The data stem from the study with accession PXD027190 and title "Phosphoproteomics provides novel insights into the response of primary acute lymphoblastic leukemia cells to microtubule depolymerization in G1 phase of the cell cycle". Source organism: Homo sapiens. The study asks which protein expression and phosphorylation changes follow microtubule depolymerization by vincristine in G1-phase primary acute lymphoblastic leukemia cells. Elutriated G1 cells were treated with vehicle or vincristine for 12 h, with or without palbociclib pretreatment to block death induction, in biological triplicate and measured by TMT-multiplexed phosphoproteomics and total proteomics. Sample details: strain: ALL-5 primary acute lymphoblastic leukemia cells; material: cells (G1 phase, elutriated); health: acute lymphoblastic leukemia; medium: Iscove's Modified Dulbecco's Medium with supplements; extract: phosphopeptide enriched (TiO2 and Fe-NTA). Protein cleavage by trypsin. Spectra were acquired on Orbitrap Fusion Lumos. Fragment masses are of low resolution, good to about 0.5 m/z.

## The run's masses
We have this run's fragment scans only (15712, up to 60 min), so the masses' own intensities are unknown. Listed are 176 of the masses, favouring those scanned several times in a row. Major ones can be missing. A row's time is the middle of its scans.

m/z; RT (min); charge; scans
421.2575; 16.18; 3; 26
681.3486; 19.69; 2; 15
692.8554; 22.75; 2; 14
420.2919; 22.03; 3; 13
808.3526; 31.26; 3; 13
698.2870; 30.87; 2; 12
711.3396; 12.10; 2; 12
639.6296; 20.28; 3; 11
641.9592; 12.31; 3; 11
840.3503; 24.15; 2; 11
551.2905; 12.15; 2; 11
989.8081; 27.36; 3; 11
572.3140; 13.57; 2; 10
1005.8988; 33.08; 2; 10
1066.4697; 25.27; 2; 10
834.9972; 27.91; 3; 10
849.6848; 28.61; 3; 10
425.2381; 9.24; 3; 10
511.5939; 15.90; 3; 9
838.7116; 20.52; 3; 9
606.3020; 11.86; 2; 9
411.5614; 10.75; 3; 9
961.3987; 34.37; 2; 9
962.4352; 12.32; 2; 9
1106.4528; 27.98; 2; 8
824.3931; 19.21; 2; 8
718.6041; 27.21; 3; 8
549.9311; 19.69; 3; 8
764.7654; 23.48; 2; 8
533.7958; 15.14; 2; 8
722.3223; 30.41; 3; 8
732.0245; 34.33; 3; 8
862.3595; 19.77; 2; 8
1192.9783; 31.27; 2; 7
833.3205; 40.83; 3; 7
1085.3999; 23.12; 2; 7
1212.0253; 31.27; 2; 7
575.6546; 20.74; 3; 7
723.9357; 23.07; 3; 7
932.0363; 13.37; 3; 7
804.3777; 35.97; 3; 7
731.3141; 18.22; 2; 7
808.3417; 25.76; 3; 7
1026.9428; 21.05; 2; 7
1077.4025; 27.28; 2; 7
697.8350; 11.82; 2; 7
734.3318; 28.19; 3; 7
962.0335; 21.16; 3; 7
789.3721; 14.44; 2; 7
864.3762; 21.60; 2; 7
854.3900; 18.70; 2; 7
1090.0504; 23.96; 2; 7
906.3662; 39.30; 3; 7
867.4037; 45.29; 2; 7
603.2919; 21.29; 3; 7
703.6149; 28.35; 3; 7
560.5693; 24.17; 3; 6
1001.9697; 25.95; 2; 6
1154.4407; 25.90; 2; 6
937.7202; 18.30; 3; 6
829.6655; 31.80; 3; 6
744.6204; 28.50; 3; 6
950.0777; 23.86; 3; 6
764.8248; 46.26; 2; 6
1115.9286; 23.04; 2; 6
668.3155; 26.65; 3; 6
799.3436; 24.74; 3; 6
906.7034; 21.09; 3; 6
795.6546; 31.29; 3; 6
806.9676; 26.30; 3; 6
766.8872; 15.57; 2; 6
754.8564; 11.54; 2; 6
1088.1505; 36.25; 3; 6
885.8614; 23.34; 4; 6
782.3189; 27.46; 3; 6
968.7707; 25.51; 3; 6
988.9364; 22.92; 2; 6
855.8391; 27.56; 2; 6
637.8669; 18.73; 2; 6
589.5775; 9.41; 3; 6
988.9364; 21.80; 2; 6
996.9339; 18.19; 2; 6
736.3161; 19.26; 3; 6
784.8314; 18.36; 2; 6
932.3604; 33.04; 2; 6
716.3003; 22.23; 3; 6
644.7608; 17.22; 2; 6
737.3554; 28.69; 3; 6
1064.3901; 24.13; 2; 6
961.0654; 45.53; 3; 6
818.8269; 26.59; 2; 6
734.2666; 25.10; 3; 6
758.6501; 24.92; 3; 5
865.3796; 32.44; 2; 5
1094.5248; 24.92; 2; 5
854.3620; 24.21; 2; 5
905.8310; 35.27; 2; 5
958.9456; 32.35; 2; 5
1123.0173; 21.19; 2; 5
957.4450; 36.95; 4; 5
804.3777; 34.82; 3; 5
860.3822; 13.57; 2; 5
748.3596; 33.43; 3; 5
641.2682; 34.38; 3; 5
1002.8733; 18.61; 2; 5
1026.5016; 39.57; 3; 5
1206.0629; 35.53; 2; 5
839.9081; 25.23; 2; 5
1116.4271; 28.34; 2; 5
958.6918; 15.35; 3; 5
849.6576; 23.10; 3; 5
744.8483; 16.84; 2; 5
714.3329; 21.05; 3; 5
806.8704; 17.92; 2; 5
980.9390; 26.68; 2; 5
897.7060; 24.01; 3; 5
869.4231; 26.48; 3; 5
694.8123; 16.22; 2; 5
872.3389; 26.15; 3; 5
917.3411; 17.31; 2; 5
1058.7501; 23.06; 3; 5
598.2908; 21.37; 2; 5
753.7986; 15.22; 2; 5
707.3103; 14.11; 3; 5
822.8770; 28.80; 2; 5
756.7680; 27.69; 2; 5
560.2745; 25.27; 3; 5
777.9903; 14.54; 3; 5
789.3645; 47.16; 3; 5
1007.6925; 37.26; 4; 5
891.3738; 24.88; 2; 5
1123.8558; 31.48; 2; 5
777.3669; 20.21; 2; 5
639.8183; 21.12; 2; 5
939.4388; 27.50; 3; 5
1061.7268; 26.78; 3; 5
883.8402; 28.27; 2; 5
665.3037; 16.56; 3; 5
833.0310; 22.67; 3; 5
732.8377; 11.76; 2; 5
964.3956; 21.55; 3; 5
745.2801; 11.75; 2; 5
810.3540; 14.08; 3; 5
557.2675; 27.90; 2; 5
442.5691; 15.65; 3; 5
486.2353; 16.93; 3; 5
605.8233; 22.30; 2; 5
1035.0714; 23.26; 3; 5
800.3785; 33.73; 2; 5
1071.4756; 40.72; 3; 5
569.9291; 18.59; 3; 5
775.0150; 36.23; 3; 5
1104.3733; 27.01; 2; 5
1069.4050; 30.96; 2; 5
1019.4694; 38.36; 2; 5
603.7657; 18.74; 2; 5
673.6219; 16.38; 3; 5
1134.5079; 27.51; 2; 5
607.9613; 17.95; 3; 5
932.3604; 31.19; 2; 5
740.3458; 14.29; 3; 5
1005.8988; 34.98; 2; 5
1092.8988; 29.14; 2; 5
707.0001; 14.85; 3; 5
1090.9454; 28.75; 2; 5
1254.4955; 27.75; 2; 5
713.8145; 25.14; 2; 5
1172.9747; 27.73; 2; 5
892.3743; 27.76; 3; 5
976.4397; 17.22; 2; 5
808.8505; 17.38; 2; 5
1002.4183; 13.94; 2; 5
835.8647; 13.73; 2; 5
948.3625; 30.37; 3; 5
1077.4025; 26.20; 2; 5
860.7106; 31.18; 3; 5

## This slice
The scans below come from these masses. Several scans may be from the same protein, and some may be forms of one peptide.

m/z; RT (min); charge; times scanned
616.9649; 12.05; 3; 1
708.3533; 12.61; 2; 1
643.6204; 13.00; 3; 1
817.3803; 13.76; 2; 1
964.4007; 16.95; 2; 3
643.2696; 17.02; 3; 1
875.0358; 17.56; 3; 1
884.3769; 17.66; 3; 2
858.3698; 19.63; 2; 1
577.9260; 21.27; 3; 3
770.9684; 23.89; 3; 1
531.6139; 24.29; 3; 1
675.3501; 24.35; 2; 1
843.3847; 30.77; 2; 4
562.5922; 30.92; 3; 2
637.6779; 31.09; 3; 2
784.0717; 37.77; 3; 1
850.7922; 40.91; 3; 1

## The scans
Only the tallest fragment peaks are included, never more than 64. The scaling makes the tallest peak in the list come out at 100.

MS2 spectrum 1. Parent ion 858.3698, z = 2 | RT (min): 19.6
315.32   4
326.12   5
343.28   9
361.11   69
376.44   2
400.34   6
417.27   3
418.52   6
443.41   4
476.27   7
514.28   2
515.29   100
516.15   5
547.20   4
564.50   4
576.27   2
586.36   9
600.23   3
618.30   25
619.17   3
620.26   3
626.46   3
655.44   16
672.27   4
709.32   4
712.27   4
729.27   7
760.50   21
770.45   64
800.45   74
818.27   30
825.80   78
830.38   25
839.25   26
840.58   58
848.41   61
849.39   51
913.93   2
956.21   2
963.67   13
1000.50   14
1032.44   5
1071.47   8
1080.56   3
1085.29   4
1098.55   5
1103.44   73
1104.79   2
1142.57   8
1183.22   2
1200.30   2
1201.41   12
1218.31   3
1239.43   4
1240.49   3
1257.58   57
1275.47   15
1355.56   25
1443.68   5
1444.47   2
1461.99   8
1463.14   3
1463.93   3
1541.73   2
Interpretation: [TMT6plex]-LGDAS[Phospho]DTEAADGER - 0.99
Peak identities: 315.32 a1 | 343.28 b1 | 361.11 y3 | 400.34 b2 | 476.27 y4 | 515.29 b3 | 516.15 b3 13C | 547.20 y5 | 586.36 b4 | 600.23 y6-18 | 618.30 y6 | 619.17 y6 13C | 655.44 b5-98 | 729.27 y7-18 | 770.45 b6-98 | 830.38 y8-18 | 848.41 y8 | 1000.50 b8-98 | 1032.44 y10-98 | 1071.47 b9-98 | 1080.56 b8-18 | 1098.55 b8 | 1103.44 y11-98 | 1142.57 b10-98 | 1201.41 y11 | 1257.58 b11-98 | 1275.47 y13-98 | 1355.56 b11 | 1443.68 b13-98 | 1541.73 b13

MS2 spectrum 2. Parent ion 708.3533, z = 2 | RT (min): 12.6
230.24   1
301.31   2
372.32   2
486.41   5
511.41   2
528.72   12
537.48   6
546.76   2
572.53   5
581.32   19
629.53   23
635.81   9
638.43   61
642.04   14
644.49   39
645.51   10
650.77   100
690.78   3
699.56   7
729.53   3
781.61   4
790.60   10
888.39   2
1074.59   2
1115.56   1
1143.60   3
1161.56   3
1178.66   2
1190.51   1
Interpretation: [TMT6plex]-AARPSSFQS[Phospho]R - 0.50; alternatively [TMT6plex]-AARPSS[Phospho]FQSR - 0.25; alternatively [TMT6plex]-AARPS[Phospho]SFQSR - 0.15
These differ only in where the modification sits.
Peak identities under the best match: 301.31 b1 | 511.41 b3-17 | 528.72 b3 or b8-18^2 | 572.53 b9-98^2 | 699.56 precursor-18^2 | 781.61 b6-18 | 790.60 y7-98 | 888.39 y7 | 1074.59 b8 | 1115.56 y9 | 1143.60 b9-98

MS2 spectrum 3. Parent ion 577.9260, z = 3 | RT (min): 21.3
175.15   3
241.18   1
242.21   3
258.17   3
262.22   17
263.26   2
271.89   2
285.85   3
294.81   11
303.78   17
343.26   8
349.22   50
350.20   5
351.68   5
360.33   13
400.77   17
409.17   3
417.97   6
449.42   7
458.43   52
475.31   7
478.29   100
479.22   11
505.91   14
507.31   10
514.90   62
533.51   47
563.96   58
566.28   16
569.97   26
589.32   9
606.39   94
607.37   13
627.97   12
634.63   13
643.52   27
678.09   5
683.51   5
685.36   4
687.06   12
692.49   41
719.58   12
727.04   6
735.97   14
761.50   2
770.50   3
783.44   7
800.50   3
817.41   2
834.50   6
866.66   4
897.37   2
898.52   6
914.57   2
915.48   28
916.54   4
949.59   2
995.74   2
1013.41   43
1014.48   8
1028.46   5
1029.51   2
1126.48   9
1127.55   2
Interpretation: [TMT6plex]-SIS[Phospho]ADDDLQESSR - 0.50; alternatively [TMT6plex]-S[Phospho]ISADDDLQESSR - 0.45
These differ only in where the modification sits.
Peak identities under the best match: 175.15 y1 | 262.22 y2 | 303.78 y5^2 | 343.26 b5-98^2 | 349.22 y3 | 350.20 y3 13C | 360.33 y6^2 | 400.77 b6-98^2 | 417.97 y7^2 | 458.43 b7-98^2 | 475.31 y8^2 | 478.29 y4 | 479.22 y4 13C | 507.31 b7^2 | 514.90 b8-98^2 | 563.96 b8^2 | 589.32 y5-17 | 606.39 y5 | 607.37 y5 13C | 627.97 b9^2 | 643.52 b10-98^2 | 683.51 b10-18^2 | 685.36 b5-98 | 687.06 b11-98^2 | 692.49 b10^2 | 727.04 b11-18^2 | 735.97 b11^2 | 770.50 b12-18^2 | 783.44 b5 | 800.50 b6-98 | 817.41 y7-17 | 834.50 y7 | 898.52 b6 | 915.48 b7-98 | 916.54 b7-98 13C | 1013.41 b7 | 1014.48 b7 13C | 1126.48 b8 | 1127.55 b8 13C

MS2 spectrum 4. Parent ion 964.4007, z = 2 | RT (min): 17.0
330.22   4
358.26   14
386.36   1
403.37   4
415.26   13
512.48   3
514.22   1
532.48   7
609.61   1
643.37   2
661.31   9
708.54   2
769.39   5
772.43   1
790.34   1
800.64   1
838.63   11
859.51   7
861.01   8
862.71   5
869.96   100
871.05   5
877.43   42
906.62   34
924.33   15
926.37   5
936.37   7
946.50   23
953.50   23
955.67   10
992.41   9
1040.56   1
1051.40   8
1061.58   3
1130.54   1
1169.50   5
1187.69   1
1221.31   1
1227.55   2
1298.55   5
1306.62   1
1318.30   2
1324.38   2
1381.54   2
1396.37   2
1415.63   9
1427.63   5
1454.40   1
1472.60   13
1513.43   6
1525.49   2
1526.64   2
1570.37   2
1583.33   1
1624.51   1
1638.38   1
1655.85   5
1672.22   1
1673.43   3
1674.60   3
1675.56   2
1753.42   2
Interpretation: [TMT6plex]-QGPPC[Carbamidomethyl]S[Phospho]DSEEEVER - 0.99
Peak identities: 330.22 a1 | 358.26 b1 | 403.37 y3 | 415.26 b2 | 512.48 b3 | 661.31 y5 | 769.39 b5 | 790.34 y6 | 859.51 y7-18 | 877.43 y7 | 936.37 b6 | 953.50 b7-98 | 955.67 precursor-18^2 | 992.41 y8 | 1040.56 b8-98 | 1051.40 b7 | 1061.58 y9-98 | 1169.50 b9-98 | 1298.55 b10-98 | 1415.63 y12-98 | 1427.63 b11-98 | 1472.60 y13-98 | 1513.43 y12 | 1526.64 b12-98 | 1655.85 b13-98

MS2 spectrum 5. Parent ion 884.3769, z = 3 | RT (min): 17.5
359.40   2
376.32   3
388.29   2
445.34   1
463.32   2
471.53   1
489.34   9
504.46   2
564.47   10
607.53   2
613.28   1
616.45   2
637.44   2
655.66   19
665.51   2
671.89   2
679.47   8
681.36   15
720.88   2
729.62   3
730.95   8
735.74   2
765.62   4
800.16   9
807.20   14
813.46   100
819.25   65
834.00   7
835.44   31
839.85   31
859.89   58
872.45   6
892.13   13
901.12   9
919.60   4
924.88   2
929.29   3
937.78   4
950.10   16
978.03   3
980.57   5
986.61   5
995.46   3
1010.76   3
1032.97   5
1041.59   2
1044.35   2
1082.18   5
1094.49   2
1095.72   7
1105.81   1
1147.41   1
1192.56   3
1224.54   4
Interpretation: [TMT6plex]-SATPS[Phospho]PS[Phospho]SSVHEDEGDDTSK[TMT6plex] - 0.45; alternatively [TMT6plex]-SATPS[Phospho]PSSS[Phospho]VHEDEGDDTSK[TMT6plex] - 0.25; alternatively [TMT6plex]-SATPS[Phospho]PSS[Phospho]SVHEDEGDDTSK[TMT6plex] - 0.15; alternatively [TMT6plex]-SATPSPSS[Phospho]S[Phospho]VHEDEGDDTSK[TMT6plex] - 0.05; alternatively something unlisted - 0.10
These differ only in where the modification sits.
Peak identities under the best match: 376.32 y1 | 388.29 b2 | 463.32 y2 | 489.34 b3 | 564.47 y3 | 679.47 y4 | 681.36 y10^2 | 730.95 y11^2 | 765.62 y12-18^2 | 892.13 b14-18^2 | 901.12 b14^2 or y15-98^2 | 919.60 b7-98 | 950.10 y15^2 | 978.03 b16-18^2 | 980.57 y7 | 995.46 b17-98^2 | 1032.97 y17-98^2 | 1082.18 y17^2 | 1095.72 y8 | 1192.56 b10-98 | 1224.54 y9

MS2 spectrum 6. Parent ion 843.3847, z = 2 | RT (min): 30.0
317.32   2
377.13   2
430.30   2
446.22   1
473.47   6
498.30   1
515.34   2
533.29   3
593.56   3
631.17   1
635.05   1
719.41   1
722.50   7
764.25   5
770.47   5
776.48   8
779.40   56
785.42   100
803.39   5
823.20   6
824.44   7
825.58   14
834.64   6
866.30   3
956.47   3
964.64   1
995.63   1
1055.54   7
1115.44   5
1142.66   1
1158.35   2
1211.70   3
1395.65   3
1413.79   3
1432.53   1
Interpretation: [TMT6plex]-SLYESFVSS[Phospho]SDR - 0.85; alternatively [TMT6plex]-SLYESFVSSS[Phospho]DR - 0.10
These differ only in where the modification sits.
Peak identities under the best match: 377.13 y3 | 430.30 b2 | 446.22 y4-98 | 533.29 y5-98 | 631.17 y5 | 722.50 b4 | 779.40 y7-98 | 866.30 y8-98 | 956.47 b6 | 1055.54 b7 | 1142.66 b8 | 1211.70 b9-98 | 1413.79 b11-98

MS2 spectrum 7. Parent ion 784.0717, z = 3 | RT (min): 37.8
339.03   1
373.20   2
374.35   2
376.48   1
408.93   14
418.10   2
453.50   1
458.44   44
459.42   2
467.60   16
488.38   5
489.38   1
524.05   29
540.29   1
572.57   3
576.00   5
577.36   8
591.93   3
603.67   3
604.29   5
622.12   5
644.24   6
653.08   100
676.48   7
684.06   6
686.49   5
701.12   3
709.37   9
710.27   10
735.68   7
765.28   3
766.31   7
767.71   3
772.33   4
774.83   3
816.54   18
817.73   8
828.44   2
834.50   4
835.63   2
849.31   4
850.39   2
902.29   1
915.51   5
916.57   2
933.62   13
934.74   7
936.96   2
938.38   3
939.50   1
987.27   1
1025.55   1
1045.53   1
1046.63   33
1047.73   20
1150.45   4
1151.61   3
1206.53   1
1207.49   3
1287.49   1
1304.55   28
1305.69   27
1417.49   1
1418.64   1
Interpretation: [TMT6plex]-SFLVASVLPGPDGNINS[Phospho]PTR - 0.95
Peak identities: 373.20 y3 | 458.44 b7-18^2 | 524.05 b8^2 | 576.00 y10^2 | 577.36 b3 | 591.93 b10-18^2 | 653.08 y12^2 | 676.48 b4 | 709.37 y13^2 | 710.27 y14-98^2 | 816.54 b6-18 | 817.73 b6-18 13C | 834.50 b6 | 835.63 b6 13C | 915.51 b7-18 | 916.57 b7-18 13C | 933.62 b7 | 934.74 b7 13C | 938.38 y8 | 939.50 y8 13C | 1046.63 b8 | 1047.73 b8 13C | 1150.45 y10 | 1151.61 y10 13C | 1206.53 y12-98 | 1207.49 y11 | 1304.55 y12 | 1305.69 y12 13C

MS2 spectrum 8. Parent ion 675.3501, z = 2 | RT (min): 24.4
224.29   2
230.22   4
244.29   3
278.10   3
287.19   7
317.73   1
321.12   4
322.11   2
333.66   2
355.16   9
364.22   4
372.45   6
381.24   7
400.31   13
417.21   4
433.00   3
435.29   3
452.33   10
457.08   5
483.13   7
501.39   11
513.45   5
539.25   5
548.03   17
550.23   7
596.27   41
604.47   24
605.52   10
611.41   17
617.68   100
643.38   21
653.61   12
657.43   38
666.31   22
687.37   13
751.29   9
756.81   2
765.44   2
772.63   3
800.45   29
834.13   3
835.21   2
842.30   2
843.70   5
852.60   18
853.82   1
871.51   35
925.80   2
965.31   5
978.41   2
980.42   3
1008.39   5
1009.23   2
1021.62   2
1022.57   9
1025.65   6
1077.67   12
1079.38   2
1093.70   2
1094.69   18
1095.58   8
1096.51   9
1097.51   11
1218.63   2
Interpretation: [TMT6plex]-GLTWIAHS[Phospho]R - 0.99
Peak identities: 244.29 y2-98 | 287.19 b1 | 381.24 y3-98 | 400.31 b2 | 452.33 y4-98 | 501.39 b3 | 539.25 b8-98^2 | 550.23 y4 | 666.31 precursor-18^2 | 687.37 b4 | 751.29 y6-98 | 800.45 b5 | 871.51 b6 | 1077.67 b8-98

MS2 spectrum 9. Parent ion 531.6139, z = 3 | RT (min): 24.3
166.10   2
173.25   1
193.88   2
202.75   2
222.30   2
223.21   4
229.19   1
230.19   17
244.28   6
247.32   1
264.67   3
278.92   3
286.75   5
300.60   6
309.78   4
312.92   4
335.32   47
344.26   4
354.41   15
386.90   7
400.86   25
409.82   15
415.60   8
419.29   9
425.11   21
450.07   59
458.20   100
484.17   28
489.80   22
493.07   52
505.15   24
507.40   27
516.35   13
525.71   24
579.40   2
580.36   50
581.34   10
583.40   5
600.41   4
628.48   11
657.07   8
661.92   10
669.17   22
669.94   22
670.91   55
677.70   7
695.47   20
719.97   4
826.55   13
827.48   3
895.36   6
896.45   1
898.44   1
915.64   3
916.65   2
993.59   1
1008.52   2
Interpretation: [TMT6plex]-RTLS[Phospho]MDK[TMT6plex]GF - 0.99
Peak identities: 223.21 y2 | 244.28 b2^2 | 335.32 b4-98^2 | 400.86 b5-98^2 | 425.11 b7-98^3 | 450.07 b5^2 | 505.15 y7-98^2 | 507.40 b6^2 | 525.71 precursor-18^3 | 580.36 y3 | 581.34 y3 13C | 583.40 b3-17 | 600.41 b3 | 695.47 y4 | 826.55 y5 | 827.48 y5 13C | 895.36 y6-98 | 896.45 y6-98 13C | 898.44 b5 | 915.64 b6-98 | 916.65 b6-98 13C | 993.59 y6 | 1008.52 y7-98

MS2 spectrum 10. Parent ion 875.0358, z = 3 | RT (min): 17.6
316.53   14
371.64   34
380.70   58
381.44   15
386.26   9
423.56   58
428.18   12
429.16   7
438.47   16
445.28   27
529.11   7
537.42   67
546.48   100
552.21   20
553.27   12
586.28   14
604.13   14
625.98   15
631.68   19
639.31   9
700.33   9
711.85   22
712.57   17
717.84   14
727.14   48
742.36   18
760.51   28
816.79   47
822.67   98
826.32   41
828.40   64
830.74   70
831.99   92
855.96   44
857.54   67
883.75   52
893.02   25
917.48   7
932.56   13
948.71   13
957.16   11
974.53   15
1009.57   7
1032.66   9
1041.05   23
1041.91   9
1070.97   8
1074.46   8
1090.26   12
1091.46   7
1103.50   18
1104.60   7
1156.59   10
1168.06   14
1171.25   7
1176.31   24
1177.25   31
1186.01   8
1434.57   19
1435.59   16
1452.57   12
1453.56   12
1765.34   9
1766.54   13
Interpretation: [TMT6plex]-RIAC[Carbamidomethyl]DEEFSDS[Phospho]EDEGEGGRR - 0.60; alternatively [TMT6plex]-RIAC[Carbamidomethyl]DEEFS[Phospho]DSEDEGEGGRR - 0.35
These differ only in where the modification sits.
Peak identities under the best match: 316.53 y6^2 | 380.70 y7^2 | 386.26 b1 | 423.56 b5^2 | 438.47 y8^2 | 445.28 y4 | 537.42 y10-98^2 | 586.28 y10^2 | 625.98 b8^2 | 711.85 y13-98^2 | 712.57 b4-18 | 717.84 b10-18^2 | 727.14 b10^2 | 742.36 y7-18 | 760.51 y7 | 826.32 b12-98^2 | 857.54 y8-18 | 883.75 b13-98^2 | 932.56 b13^2 | 974.53 b6 | 1041.05 b16-98^2 | 1090.26 b16^2 | 1103.50 b7 | 1104.60 b7 13C | 1171.25 y10 | 1176.31 b19-98^2 | 1452.57 b10 | 1453.56 b10 13C

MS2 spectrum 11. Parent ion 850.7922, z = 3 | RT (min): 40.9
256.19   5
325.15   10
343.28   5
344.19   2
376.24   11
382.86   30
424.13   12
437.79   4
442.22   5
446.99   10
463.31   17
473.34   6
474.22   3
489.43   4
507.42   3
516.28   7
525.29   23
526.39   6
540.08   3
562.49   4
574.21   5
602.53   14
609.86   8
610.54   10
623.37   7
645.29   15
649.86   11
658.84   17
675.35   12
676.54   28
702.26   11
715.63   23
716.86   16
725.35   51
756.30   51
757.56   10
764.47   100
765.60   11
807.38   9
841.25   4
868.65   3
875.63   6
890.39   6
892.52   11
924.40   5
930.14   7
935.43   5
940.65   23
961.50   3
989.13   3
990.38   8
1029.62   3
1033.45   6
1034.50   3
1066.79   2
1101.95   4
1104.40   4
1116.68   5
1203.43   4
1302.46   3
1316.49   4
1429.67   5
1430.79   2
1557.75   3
Interpretation: [TMT6plex]-LMQVNDTLTSEDAGLRNSK[TMT6plex] - 0.70; alternatively something unlisted - 0.30
Peak identities: 343.28 b1 | 376.24 y1 | 424.13 y5^2 | 463.31 y2 | 574.21 a3 | 602.53 b3 | 609.86 y9^2 | 623.37 b9^2 | 868.65 y14^2 | 1116.68 a8

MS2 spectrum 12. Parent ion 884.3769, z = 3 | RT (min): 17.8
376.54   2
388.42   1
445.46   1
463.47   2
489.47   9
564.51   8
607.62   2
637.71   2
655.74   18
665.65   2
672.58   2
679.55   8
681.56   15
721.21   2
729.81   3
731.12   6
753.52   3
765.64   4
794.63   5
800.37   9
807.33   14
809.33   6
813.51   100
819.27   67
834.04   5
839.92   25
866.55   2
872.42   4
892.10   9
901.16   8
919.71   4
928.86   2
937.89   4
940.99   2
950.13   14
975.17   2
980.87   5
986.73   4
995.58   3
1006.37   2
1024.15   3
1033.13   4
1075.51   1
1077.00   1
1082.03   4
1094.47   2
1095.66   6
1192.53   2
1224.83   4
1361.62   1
Interpretation: [TMT6plex]-SATPS[Phospho]PS[Phospho]SSVHEDEGDDTSK[TMT6plex] - 0.50; alternatively [TMT6plex]-SATPS[Phospho]PSSS[Phospho]VHEDEGDDTSK[TMT6plex] - 0.20; alternatively [TMT6plex]-SATPS[Phospho]PSS[Phospho]SVHEDEGDDTSK[TMT6plex] - 0.15
These differ only in where the modification sits.
Peak identities under the best match: 388.42 b2 | 463.47 y2 | 489.47 b3 | 564.51 y3 | 679.55 y4 | 681.56 y10^2 | 731.12 y11^2 | 753.52 b5 | 765.64 y12-18^2 | 794.63 y5 | 892.10 b14-18^2 | 901.16 b14^2 or y15-98^2 | 919.71 b7-98 | 950.13 y15^2 | 995.58 b17-98^2 | 1033.13 y17-98^2 | 1082.03 y17^2 | 1095.66 y8 | 1224.83 y9

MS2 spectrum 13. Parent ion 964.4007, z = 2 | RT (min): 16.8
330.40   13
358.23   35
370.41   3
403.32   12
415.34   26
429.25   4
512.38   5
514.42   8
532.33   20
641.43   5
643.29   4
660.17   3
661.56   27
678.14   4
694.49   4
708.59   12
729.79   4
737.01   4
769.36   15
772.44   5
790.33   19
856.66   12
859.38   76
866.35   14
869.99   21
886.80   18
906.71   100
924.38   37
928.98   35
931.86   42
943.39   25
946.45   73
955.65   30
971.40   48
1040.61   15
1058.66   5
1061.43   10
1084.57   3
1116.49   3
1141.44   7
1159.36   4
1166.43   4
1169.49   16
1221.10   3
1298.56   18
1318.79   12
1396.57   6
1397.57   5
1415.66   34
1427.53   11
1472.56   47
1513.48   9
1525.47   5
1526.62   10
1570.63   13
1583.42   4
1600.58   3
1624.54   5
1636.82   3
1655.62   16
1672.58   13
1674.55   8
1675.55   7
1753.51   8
The same precursor as scan 4 and at about the same time. A modification may sit on another residue here, which would move the fragments between the two sites. The peaks in common include that scan's b1, b2, b3, b5, y3, y5, y6 and y12.
Interpretation: [TMT6plex]-QGPPC[Carbamidomethyl]SDS[Phospho]EEEVER - 0.99
Peak identities: 330.40 a1 | 358.23 b1 | 403.32 y3 | 415.34 b2 | 512.38 b3 | 514.42 y4-18 | 532.33 y4 | 643.29 y5-18 | 661.56 y5 | 708.59 y12-98^2 or y11^2 | 737.01 y13-98^2 | 769.36 b5 | 772.44 y6-18 | 790.33 y6 | 856.66 b6 | 859.38 y7-98 | 943.39 a7 | 955.65 precursor-18^2 | 971.40 b7 | 1040.61 b8-98 | 1061.43 y9-98 | 1141.44 y9-18 | 1159.36 y9 | 1169.49 b9-98 | 1298.56 b10-98 | 1318.79 y11-98 | 1396.57 b10 | 1397.57 b10 13C | 1415.66 y12-98 | 1427.53 b11-98 | 1472.56 y13-98 | 1513.48 y12 | 1525.47 b11 | 1526.62 b12-98 | 1570.63 y13 | 1624.54 b12 | 1655.62 b13-98 | 1753.51 b13

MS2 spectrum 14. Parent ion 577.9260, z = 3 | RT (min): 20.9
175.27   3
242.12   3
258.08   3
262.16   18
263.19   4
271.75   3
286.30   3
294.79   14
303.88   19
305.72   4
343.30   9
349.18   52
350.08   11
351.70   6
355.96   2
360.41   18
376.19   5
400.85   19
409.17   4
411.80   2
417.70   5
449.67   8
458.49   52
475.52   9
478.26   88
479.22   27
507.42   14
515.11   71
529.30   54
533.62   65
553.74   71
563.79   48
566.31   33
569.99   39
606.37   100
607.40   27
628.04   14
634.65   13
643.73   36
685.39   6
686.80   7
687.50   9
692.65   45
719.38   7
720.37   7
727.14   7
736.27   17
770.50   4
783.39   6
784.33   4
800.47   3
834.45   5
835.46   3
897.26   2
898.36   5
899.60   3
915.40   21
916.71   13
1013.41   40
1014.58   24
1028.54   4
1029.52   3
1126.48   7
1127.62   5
Interpretation: [TMT6plex]-SIS[Phospho]ADDDLQESSR - 0.60; alternatively [TMT6plex]-S[Phospho]ISADDDLQESSR - 0.40
These differ only in where the modification sits.
Peak identities under the best match: 262.16 y2 | 303.88 y5^2 | 343.30 b5-98^2 | 349.18 y3 | 350.08 y3 13C | 360.41 y6^2 | 400.85 b6-98^2 | 417.70 y7^2 | 449.67 b6^2 | 458.49 b7-98^2 | 475.52 y8^2 | 478.26 y4 | 479.22 y4 13C | 507.42 b7^2 | 515.11 b8-98^2 | 563.79 b8^2 | 606.37 y5 | 607.40 y5 13C | 628.04 b9^2 | 685.39 b5-98 | 686.80 b11-98^2 | 692.65 b10^2 | 719.38 y6 | 736.27 b11^2 | 770.50 b12-18^2 | 783.39 b5 | 784.33 b5 13C | 800.47 b6-98 | 834.45 y7 | 835.46 y7 13C | 898.36 b6 | 915.40 b7-98 | 1013.41 b7 | 1014.58 b7 13C | 1028.54 b8-98 | 1029.52 b8-98 13C | 1126.48 b8 | 1127.62 b8 13C

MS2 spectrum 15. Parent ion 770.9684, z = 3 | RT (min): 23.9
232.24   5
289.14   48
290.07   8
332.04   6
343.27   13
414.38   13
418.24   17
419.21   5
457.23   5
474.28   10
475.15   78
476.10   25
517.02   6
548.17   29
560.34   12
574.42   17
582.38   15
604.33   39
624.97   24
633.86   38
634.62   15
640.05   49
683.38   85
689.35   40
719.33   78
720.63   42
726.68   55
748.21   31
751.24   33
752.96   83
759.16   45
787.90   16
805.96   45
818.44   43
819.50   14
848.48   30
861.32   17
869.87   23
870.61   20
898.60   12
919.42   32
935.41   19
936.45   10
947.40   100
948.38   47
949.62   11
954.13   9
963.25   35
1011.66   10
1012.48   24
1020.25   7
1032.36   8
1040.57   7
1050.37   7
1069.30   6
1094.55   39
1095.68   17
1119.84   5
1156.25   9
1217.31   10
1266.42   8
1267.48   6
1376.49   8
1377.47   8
Interpretation: [TMT6plex]-IAC[Carbamidomethyl]DEEFS[Phospho]DSEDEGEGGR - 0.95
Peak identities: 232.24 y2 | 289.14 y3 | 343.27 b1 | 414.38 b2 | 418.24 y4 | 419.21 y4 13C | 457.23 y5-18 | 474.28 b6^2 | 475.15 y5 | 476.10 y5 13C | 560.34 y11-98^2 | 574.42 b3 | 582.38 b8-98^2 | 604.33 y6 | 633.86 y12-98^2 | 640.05 b9-98^2 | 689.35 b4 | 719.33 y7 | 787.90 b11-18^2 | 818.44 b5 | 819.50 b5 13C | 848.48 y8 | 898.60 b14-98^2 | 935.41 y9 | 936.45 y9 13C | 947.40 b14^2 or b6 | 963.25 b15-98^2 | 1020.25 b17-98^2 | 1040.57 b16^2 | 1050.37 y10 | 1094.55 b7 | 1095.68 b7 13C | 1217.31 y11 | 1266.42 y12-98 | 1267.48 y12-98 13C | 1376.49 b9 | 1377.47 b9 13C

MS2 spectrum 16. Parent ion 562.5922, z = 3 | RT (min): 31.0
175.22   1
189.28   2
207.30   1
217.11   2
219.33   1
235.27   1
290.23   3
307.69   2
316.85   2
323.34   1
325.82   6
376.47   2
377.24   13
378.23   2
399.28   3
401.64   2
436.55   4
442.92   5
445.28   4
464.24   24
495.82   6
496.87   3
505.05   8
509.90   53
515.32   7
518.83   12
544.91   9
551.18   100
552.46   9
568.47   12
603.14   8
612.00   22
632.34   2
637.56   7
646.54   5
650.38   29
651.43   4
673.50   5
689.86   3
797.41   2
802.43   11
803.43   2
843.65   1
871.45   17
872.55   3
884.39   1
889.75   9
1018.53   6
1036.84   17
Interpretation: [TMT6plex]-SLY[Phospho]ESFVSSSDR - 0.95
Peak identities: 290.23 y2 | 325.82 y6^2 | 377.24 y3 | 378.23 y3 13C | 399.28 y7^2 | 442.92 y8^2 | 464.24 y4 | 509.90 b6-18^2 | 518.83 b6^2 | 551.18 y5 | 568.47 b7^2 | 612.00 b8^2 | 632.34 y6-18 | 646.54 b9-18^2 | 650.38 y6 | 651.43 y6 13C | 673.50 b3 | 689.86 b10-18^2 | 797.41 y7 | 802.43 b4 | 803.43 b4 13C | 871.45 b5-18 | 872.55 b5-18 13C | 1018.53 b6-18

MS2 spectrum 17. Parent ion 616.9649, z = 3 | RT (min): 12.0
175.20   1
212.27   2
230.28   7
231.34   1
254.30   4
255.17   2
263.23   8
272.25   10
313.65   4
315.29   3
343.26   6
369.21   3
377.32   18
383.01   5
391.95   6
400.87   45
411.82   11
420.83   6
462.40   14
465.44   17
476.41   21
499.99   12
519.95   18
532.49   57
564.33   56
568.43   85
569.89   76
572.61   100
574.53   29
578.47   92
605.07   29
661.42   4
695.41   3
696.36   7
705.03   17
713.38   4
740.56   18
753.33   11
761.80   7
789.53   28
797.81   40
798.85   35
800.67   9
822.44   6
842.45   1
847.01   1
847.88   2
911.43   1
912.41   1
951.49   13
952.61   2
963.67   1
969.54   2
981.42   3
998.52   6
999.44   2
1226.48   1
Interpretation: [TMT6plex]-LSGEHSES[Phospho]STPRPR - 0.50; alternatively [TMT6plex]-LSGEHS[Phospho]ESSTPRPR - 0.40; alternatively [TMT6plex]-LSGEHSESS[Phospho]TPRPR - 0.05
These differ only in where the modification sits.
Peak identities under the best match: 175.20 y1 | 263.23 y4^2 | 272.25 y2 | 313.65 y5^2 | 315.29 a1 | 343.26 b1 | 377.32 b5^2 | 391.95 y7-98^2 | 411.82 y10^3 or b6-18^2 | 420.83 b6^2 | 476.41 b7-18^2 | 499.99 y9-98^2 | 519.95 b8-98^2 | 568.43 y10-98^2 or b8^2 | 661.42 y12-98^2 | 695.41 y6-18 | 696.36 y6-17 | 705.03 y13-98^2 | 713.38 y6 | 740.56 b12-98^2 | 753.33 b5 | 789.53 b12^2 | 822.44 b6-18 | 911.43 y8-98 | 951.49 b7-18 | 952.61 b7-18 13C | 969.54 b7 | 998.52 y9-98 | 999.44 y9-98 13C | 1226.48 b10-98

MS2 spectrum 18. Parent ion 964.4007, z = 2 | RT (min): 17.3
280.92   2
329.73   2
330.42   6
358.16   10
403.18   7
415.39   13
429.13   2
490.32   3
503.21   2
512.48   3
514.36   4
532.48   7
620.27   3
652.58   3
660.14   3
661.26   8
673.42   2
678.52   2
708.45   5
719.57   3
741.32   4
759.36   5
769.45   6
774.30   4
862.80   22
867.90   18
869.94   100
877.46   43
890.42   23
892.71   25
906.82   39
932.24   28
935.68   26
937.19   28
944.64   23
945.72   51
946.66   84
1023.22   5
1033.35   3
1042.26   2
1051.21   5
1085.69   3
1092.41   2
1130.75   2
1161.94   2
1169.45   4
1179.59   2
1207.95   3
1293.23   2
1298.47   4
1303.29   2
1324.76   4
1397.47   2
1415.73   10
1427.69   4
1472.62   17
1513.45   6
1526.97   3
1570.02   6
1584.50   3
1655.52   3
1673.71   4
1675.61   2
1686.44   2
The same precursor as scan 4 and at about the same time. The peaks in common include that scan's b1, b2, b3, b5, y3, y5, y7 and y12.
Interpretation: [TMT6plex]-QGPPC[Carbamidomethyl]S[Phospho]DSEEEVER - 0.99
Peak identities: 330.42 a1 | 358.16 b1 | 403.18 y3 | 415.39 b2 | 512.48 b3 | 514.36 y4-18 | 532.48 y4 | 661.26 y5 | 708.45 y12-98^2 | 741.32 a5 | 769.45 b5 | 877.46 y7 | 1033.35 b7-18 | 1169.45 b9-98 | 1298.47 b10-98 | 1415.73 y12-98 | 1427.69 b11-98 | 1472.62 y13-98 | 1513.45 y12 | 1655.52 b13-98

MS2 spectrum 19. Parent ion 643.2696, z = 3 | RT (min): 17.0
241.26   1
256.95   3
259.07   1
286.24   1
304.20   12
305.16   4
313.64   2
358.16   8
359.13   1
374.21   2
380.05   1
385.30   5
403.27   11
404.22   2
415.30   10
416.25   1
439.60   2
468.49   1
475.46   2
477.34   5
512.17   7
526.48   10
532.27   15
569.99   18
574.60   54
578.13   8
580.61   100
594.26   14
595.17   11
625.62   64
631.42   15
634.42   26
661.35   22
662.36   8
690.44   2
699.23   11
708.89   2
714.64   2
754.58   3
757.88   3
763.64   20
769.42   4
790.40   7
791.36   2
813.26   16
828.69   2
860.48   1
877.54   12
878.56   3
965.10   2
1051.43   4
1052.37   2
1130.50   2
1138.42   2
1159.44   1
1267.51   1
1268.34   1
Same neutral mass as scan 4, at another charge and at about the same time. Shared peaks include scan 4's b1, b2, b5, b7, y3, y5 and y6.
Interpretation: [TMT6plex]-QGPPC[Carbamidomethyl]S[Phospho]DSEEEVER - 0.99
Peak identities: 304.20 y2 | 358.16 b1 | 359.13 b1 13C | 385.30 y3-18 | 403.27 y3 | 404.22 y3 13C | 415.30 b2 | 416.25 b2 13C | 477.34 b7-98^2 | 526.48 b7^2 | 532.27 y4 | 569.99 b8^2 | 580.61 y9^2 | 625.62 b9-18^2 | 634.42 b9^2 | 661.35 y5 | 662.36 y5 13C | 699.23 b10^2 | 763.64 b11^2 or b12-98^2 | 769.42 b5 | 790.40 y6 | 791.36 y6 13C | 813.26 b12^2 | 828.69 b13-98^2 | 877.54 b13^2 or y7 | 1051.43 b7 | 1052.37 b7 13C | 1159.44 y9 | 1267.51 b9 | 1268.34 b9 13C

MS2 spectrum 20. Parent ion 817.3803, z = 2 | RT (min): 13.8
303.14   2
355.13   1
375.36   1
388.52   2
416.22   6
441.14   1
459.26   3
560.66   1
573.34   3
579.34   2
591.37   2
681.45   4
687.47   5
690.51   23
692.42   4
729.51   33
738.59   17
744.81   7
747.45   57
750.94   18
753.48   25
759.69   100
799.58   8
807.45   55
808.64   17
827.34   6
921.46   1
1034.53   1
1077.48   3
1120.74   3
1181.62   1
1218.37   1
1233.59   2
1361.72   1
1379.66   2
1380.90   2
Interpretation: [TMT6plex]-GEYIDNRS[Phospho]SQR - 0.55; alternatively [TMT6plex]-GEYIDNRSS[Phospho]QR - 0.45
These differ only in where the modification sits.
Peak identities under the best match: 303.14 y2 | 416.22 b2 | 459.26 y4-98 | 681.45 b10-98^2 | 692.42 b4 | 729.51 y6-98 | 807.45 b5 | 827.34 y6 | 921.46 b6 | 1077.48 b7 | 1233.59 b9-98 | 1361.72 b10-98

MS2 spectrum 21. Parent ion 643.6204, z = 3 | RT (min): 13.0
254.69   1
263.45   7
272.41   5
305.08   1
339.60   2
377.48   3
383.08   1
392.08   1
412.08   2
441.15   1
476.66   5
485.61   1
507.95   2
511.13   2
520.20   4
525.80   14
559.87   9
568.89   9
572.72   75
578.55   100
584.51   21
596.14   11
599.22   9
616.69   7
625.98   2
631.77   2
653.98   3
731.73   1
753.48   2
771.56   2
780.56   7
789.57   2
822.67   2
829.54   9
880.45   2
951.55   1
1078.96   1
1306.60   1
Interpretation: [TMT6plex]-LSGEHS[Phospho]ESST[Phospho]PRPR - 0.45; alternatively [TMT6plex]-LSGEHS[Phospho]ES[Phospho]STPRPR - 0.20; alternatively [TMT6plex]-LSGEHS[Phospho]ESS[Phospho]TPRPR - 0.15; alternatively [TMT6plex]-LSGEHSES[Phospho]ST[Phospho]PRPR - 0.05
These differ only in where the modification sits.
Peak identities under the best match: 263.45 y4^2 | 272.41 y2 | 377.48 b5^2 | 412.08 b6-98^2 | 476.66 b7-98^2 | 520.20 b8-98^2 | 559.87 b8-18^2 | 568.89 b8^2 | 616.69 b4 | 653.98 b10-98^2 | 753.48 b5 | 780.56 b12-98^2 | 822.67 b6-98

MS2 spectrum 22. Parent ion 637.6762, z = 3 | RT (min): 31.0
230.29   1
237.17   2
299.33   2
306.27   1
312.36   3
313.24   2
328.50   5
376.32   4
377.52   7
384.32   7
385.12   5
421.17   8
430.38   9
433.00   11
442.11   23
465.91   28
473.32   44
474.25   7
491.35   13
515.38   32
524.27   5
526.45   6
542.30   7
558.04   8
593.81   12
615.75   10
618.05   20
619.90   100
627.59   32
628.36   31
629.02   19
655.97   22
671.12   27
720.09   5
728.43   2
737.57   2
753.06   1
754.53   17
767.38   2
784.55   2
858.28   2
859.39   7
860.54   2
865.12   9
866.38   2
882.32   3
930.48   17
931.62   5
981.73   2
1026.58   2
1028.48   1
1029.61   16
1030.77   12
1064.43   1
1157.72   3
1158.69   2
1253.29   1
Interpretation: [TMT6plex]-SVWGSLAVQNS[Phospho]PK[TMT6plex] - 0.99
Peak identities: 376.32 y1 | 421.17 b6-18^2 | 430.38 b6^2 | 442.11 y5^2 or y6-98^2 | 465.91 b7^2 | 473.32 y2 | 474.25 y2 13C | 491.35 y6^2 | 515.38 b8^2 | 542.30 y3-98 | 618.05 y9-18^2 | 671.12 b11-98^2 | 728.43 b5-18 | 754.53 y4 | 784.55 y5-98 | 859.39 b6 | 860.54 b6 13C | 882.32 y5 | 930.48 b7 | 931.62 b7 13C | 981.73 y6 | 1029.61 b8 | 1030.77 b8 13C | 1157.72 b9 | 1158.69 b9 13C

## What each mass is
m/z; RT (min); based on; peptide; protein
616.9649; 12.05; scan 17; [TMT6plex]-LSGEHSES[Phospho]STPRPR (site uncertain); POGZ
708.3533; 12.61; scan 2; [TMT6plex]-AARPSSFQS[Phospho]R (site uncertain); OGFR
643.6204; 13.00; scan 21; [TMT6plex]-LSGEHS[Phospho]ESST[Phospho]PRPR (site uncertain); POGZ
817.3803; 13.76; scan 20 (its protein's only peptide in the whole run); [TMT6plex]-GEYIDNRS[Phospho]SQR (site uncertain); BLNK (rests on one peptide)
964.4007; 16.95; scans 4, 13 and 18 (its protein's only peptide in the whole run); [TMT6plex]-QGPPC[Carbamidomethyl]S[Phospho]DSEEEVER; RRP8 (rests on one peptide)
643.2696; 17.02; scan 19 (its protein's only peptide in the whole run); [TMT6plex]-QGPPC[Carbamidomethyl]S[Phospho]DSEEEVER; RRP8 (rests on one peptide)
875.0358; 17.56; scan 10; [TMT6plex]-RIAC[Carbamidomethyl]DEEFSDS[Phospho]EDEGEGGRR (site uncertain); HDAC2
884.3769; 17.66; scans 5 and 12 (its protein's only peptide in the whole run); [TMT6plex]-SATPS[Phospho]PS[Phospho]SSVHEDEGDDTSK[TMT6plex] (site uncertain); TOX (rests on one peptide)
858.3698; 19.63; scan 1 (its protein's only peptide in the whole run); [TMT6plex]-LGDAS[Phospho]DTEAADGER; CEP170B (rests on one peptide)
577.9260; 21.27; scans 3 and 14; [TMT6plex]-SIS[Phospho]ADDDLQESSR (site uncertain); NELFE
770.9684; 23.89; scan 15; [TMT6plex]-IAC[Carbamidomethyl]DEEFS[Phospho]DSEDEGEGGR; HDAC2
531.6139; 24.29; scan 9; [TMT6plex]-RTLS[Phospho]MDK[TMT6plex]GF; PFKL
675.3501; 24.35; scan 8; [TMT6plex]-GLTWIAHS[Phospho]R; POGZ
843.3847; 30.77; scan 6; [TMT6plex]-SLYESFVSS[Phospho]SDR (site uncertain); NELFE
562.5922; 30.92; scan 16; [TMT6plex]-SLY[Phospho]ESFVSSSDR; NELFE
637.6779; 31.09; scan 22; [TMT6plex]-SVWGSLAVQNS[Phospho]PK[TMT6plex]; NELFE
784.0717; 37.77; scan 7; [TMT6plex]-SFLVASVLPGPDGNINS[Phospho]PTR; POGZ
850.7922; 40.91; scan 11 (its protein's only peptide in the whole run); [TMT6plex]-LMQVNDTLTSEDAGLRNSK[TMT6plex] (uncertain); SLC24A3, if the peptide is right (rests on one peptide)

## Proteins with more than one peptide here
- Scans 3, 6, 14, 16 and 22: 3 peptides of Negative elongation factor E (NELFE, P18615). These scans cover residues 113-125, 131-142 and 343-355 of its 380 residues.
- Scans 7, 8, 17 and 21: 3 peptides of Pogo transposable element with ZNF domain (POGZ, Q7Z3K3). These scans cover residues 849-857, 1322-1341 and 1359-1372 of its 1410 residues.
- Scans 10 and 15: 2 peptides of Histone deacetylase 2 (HDAC2, Q92769). These scans cover residues 414-433 of its 488 residues.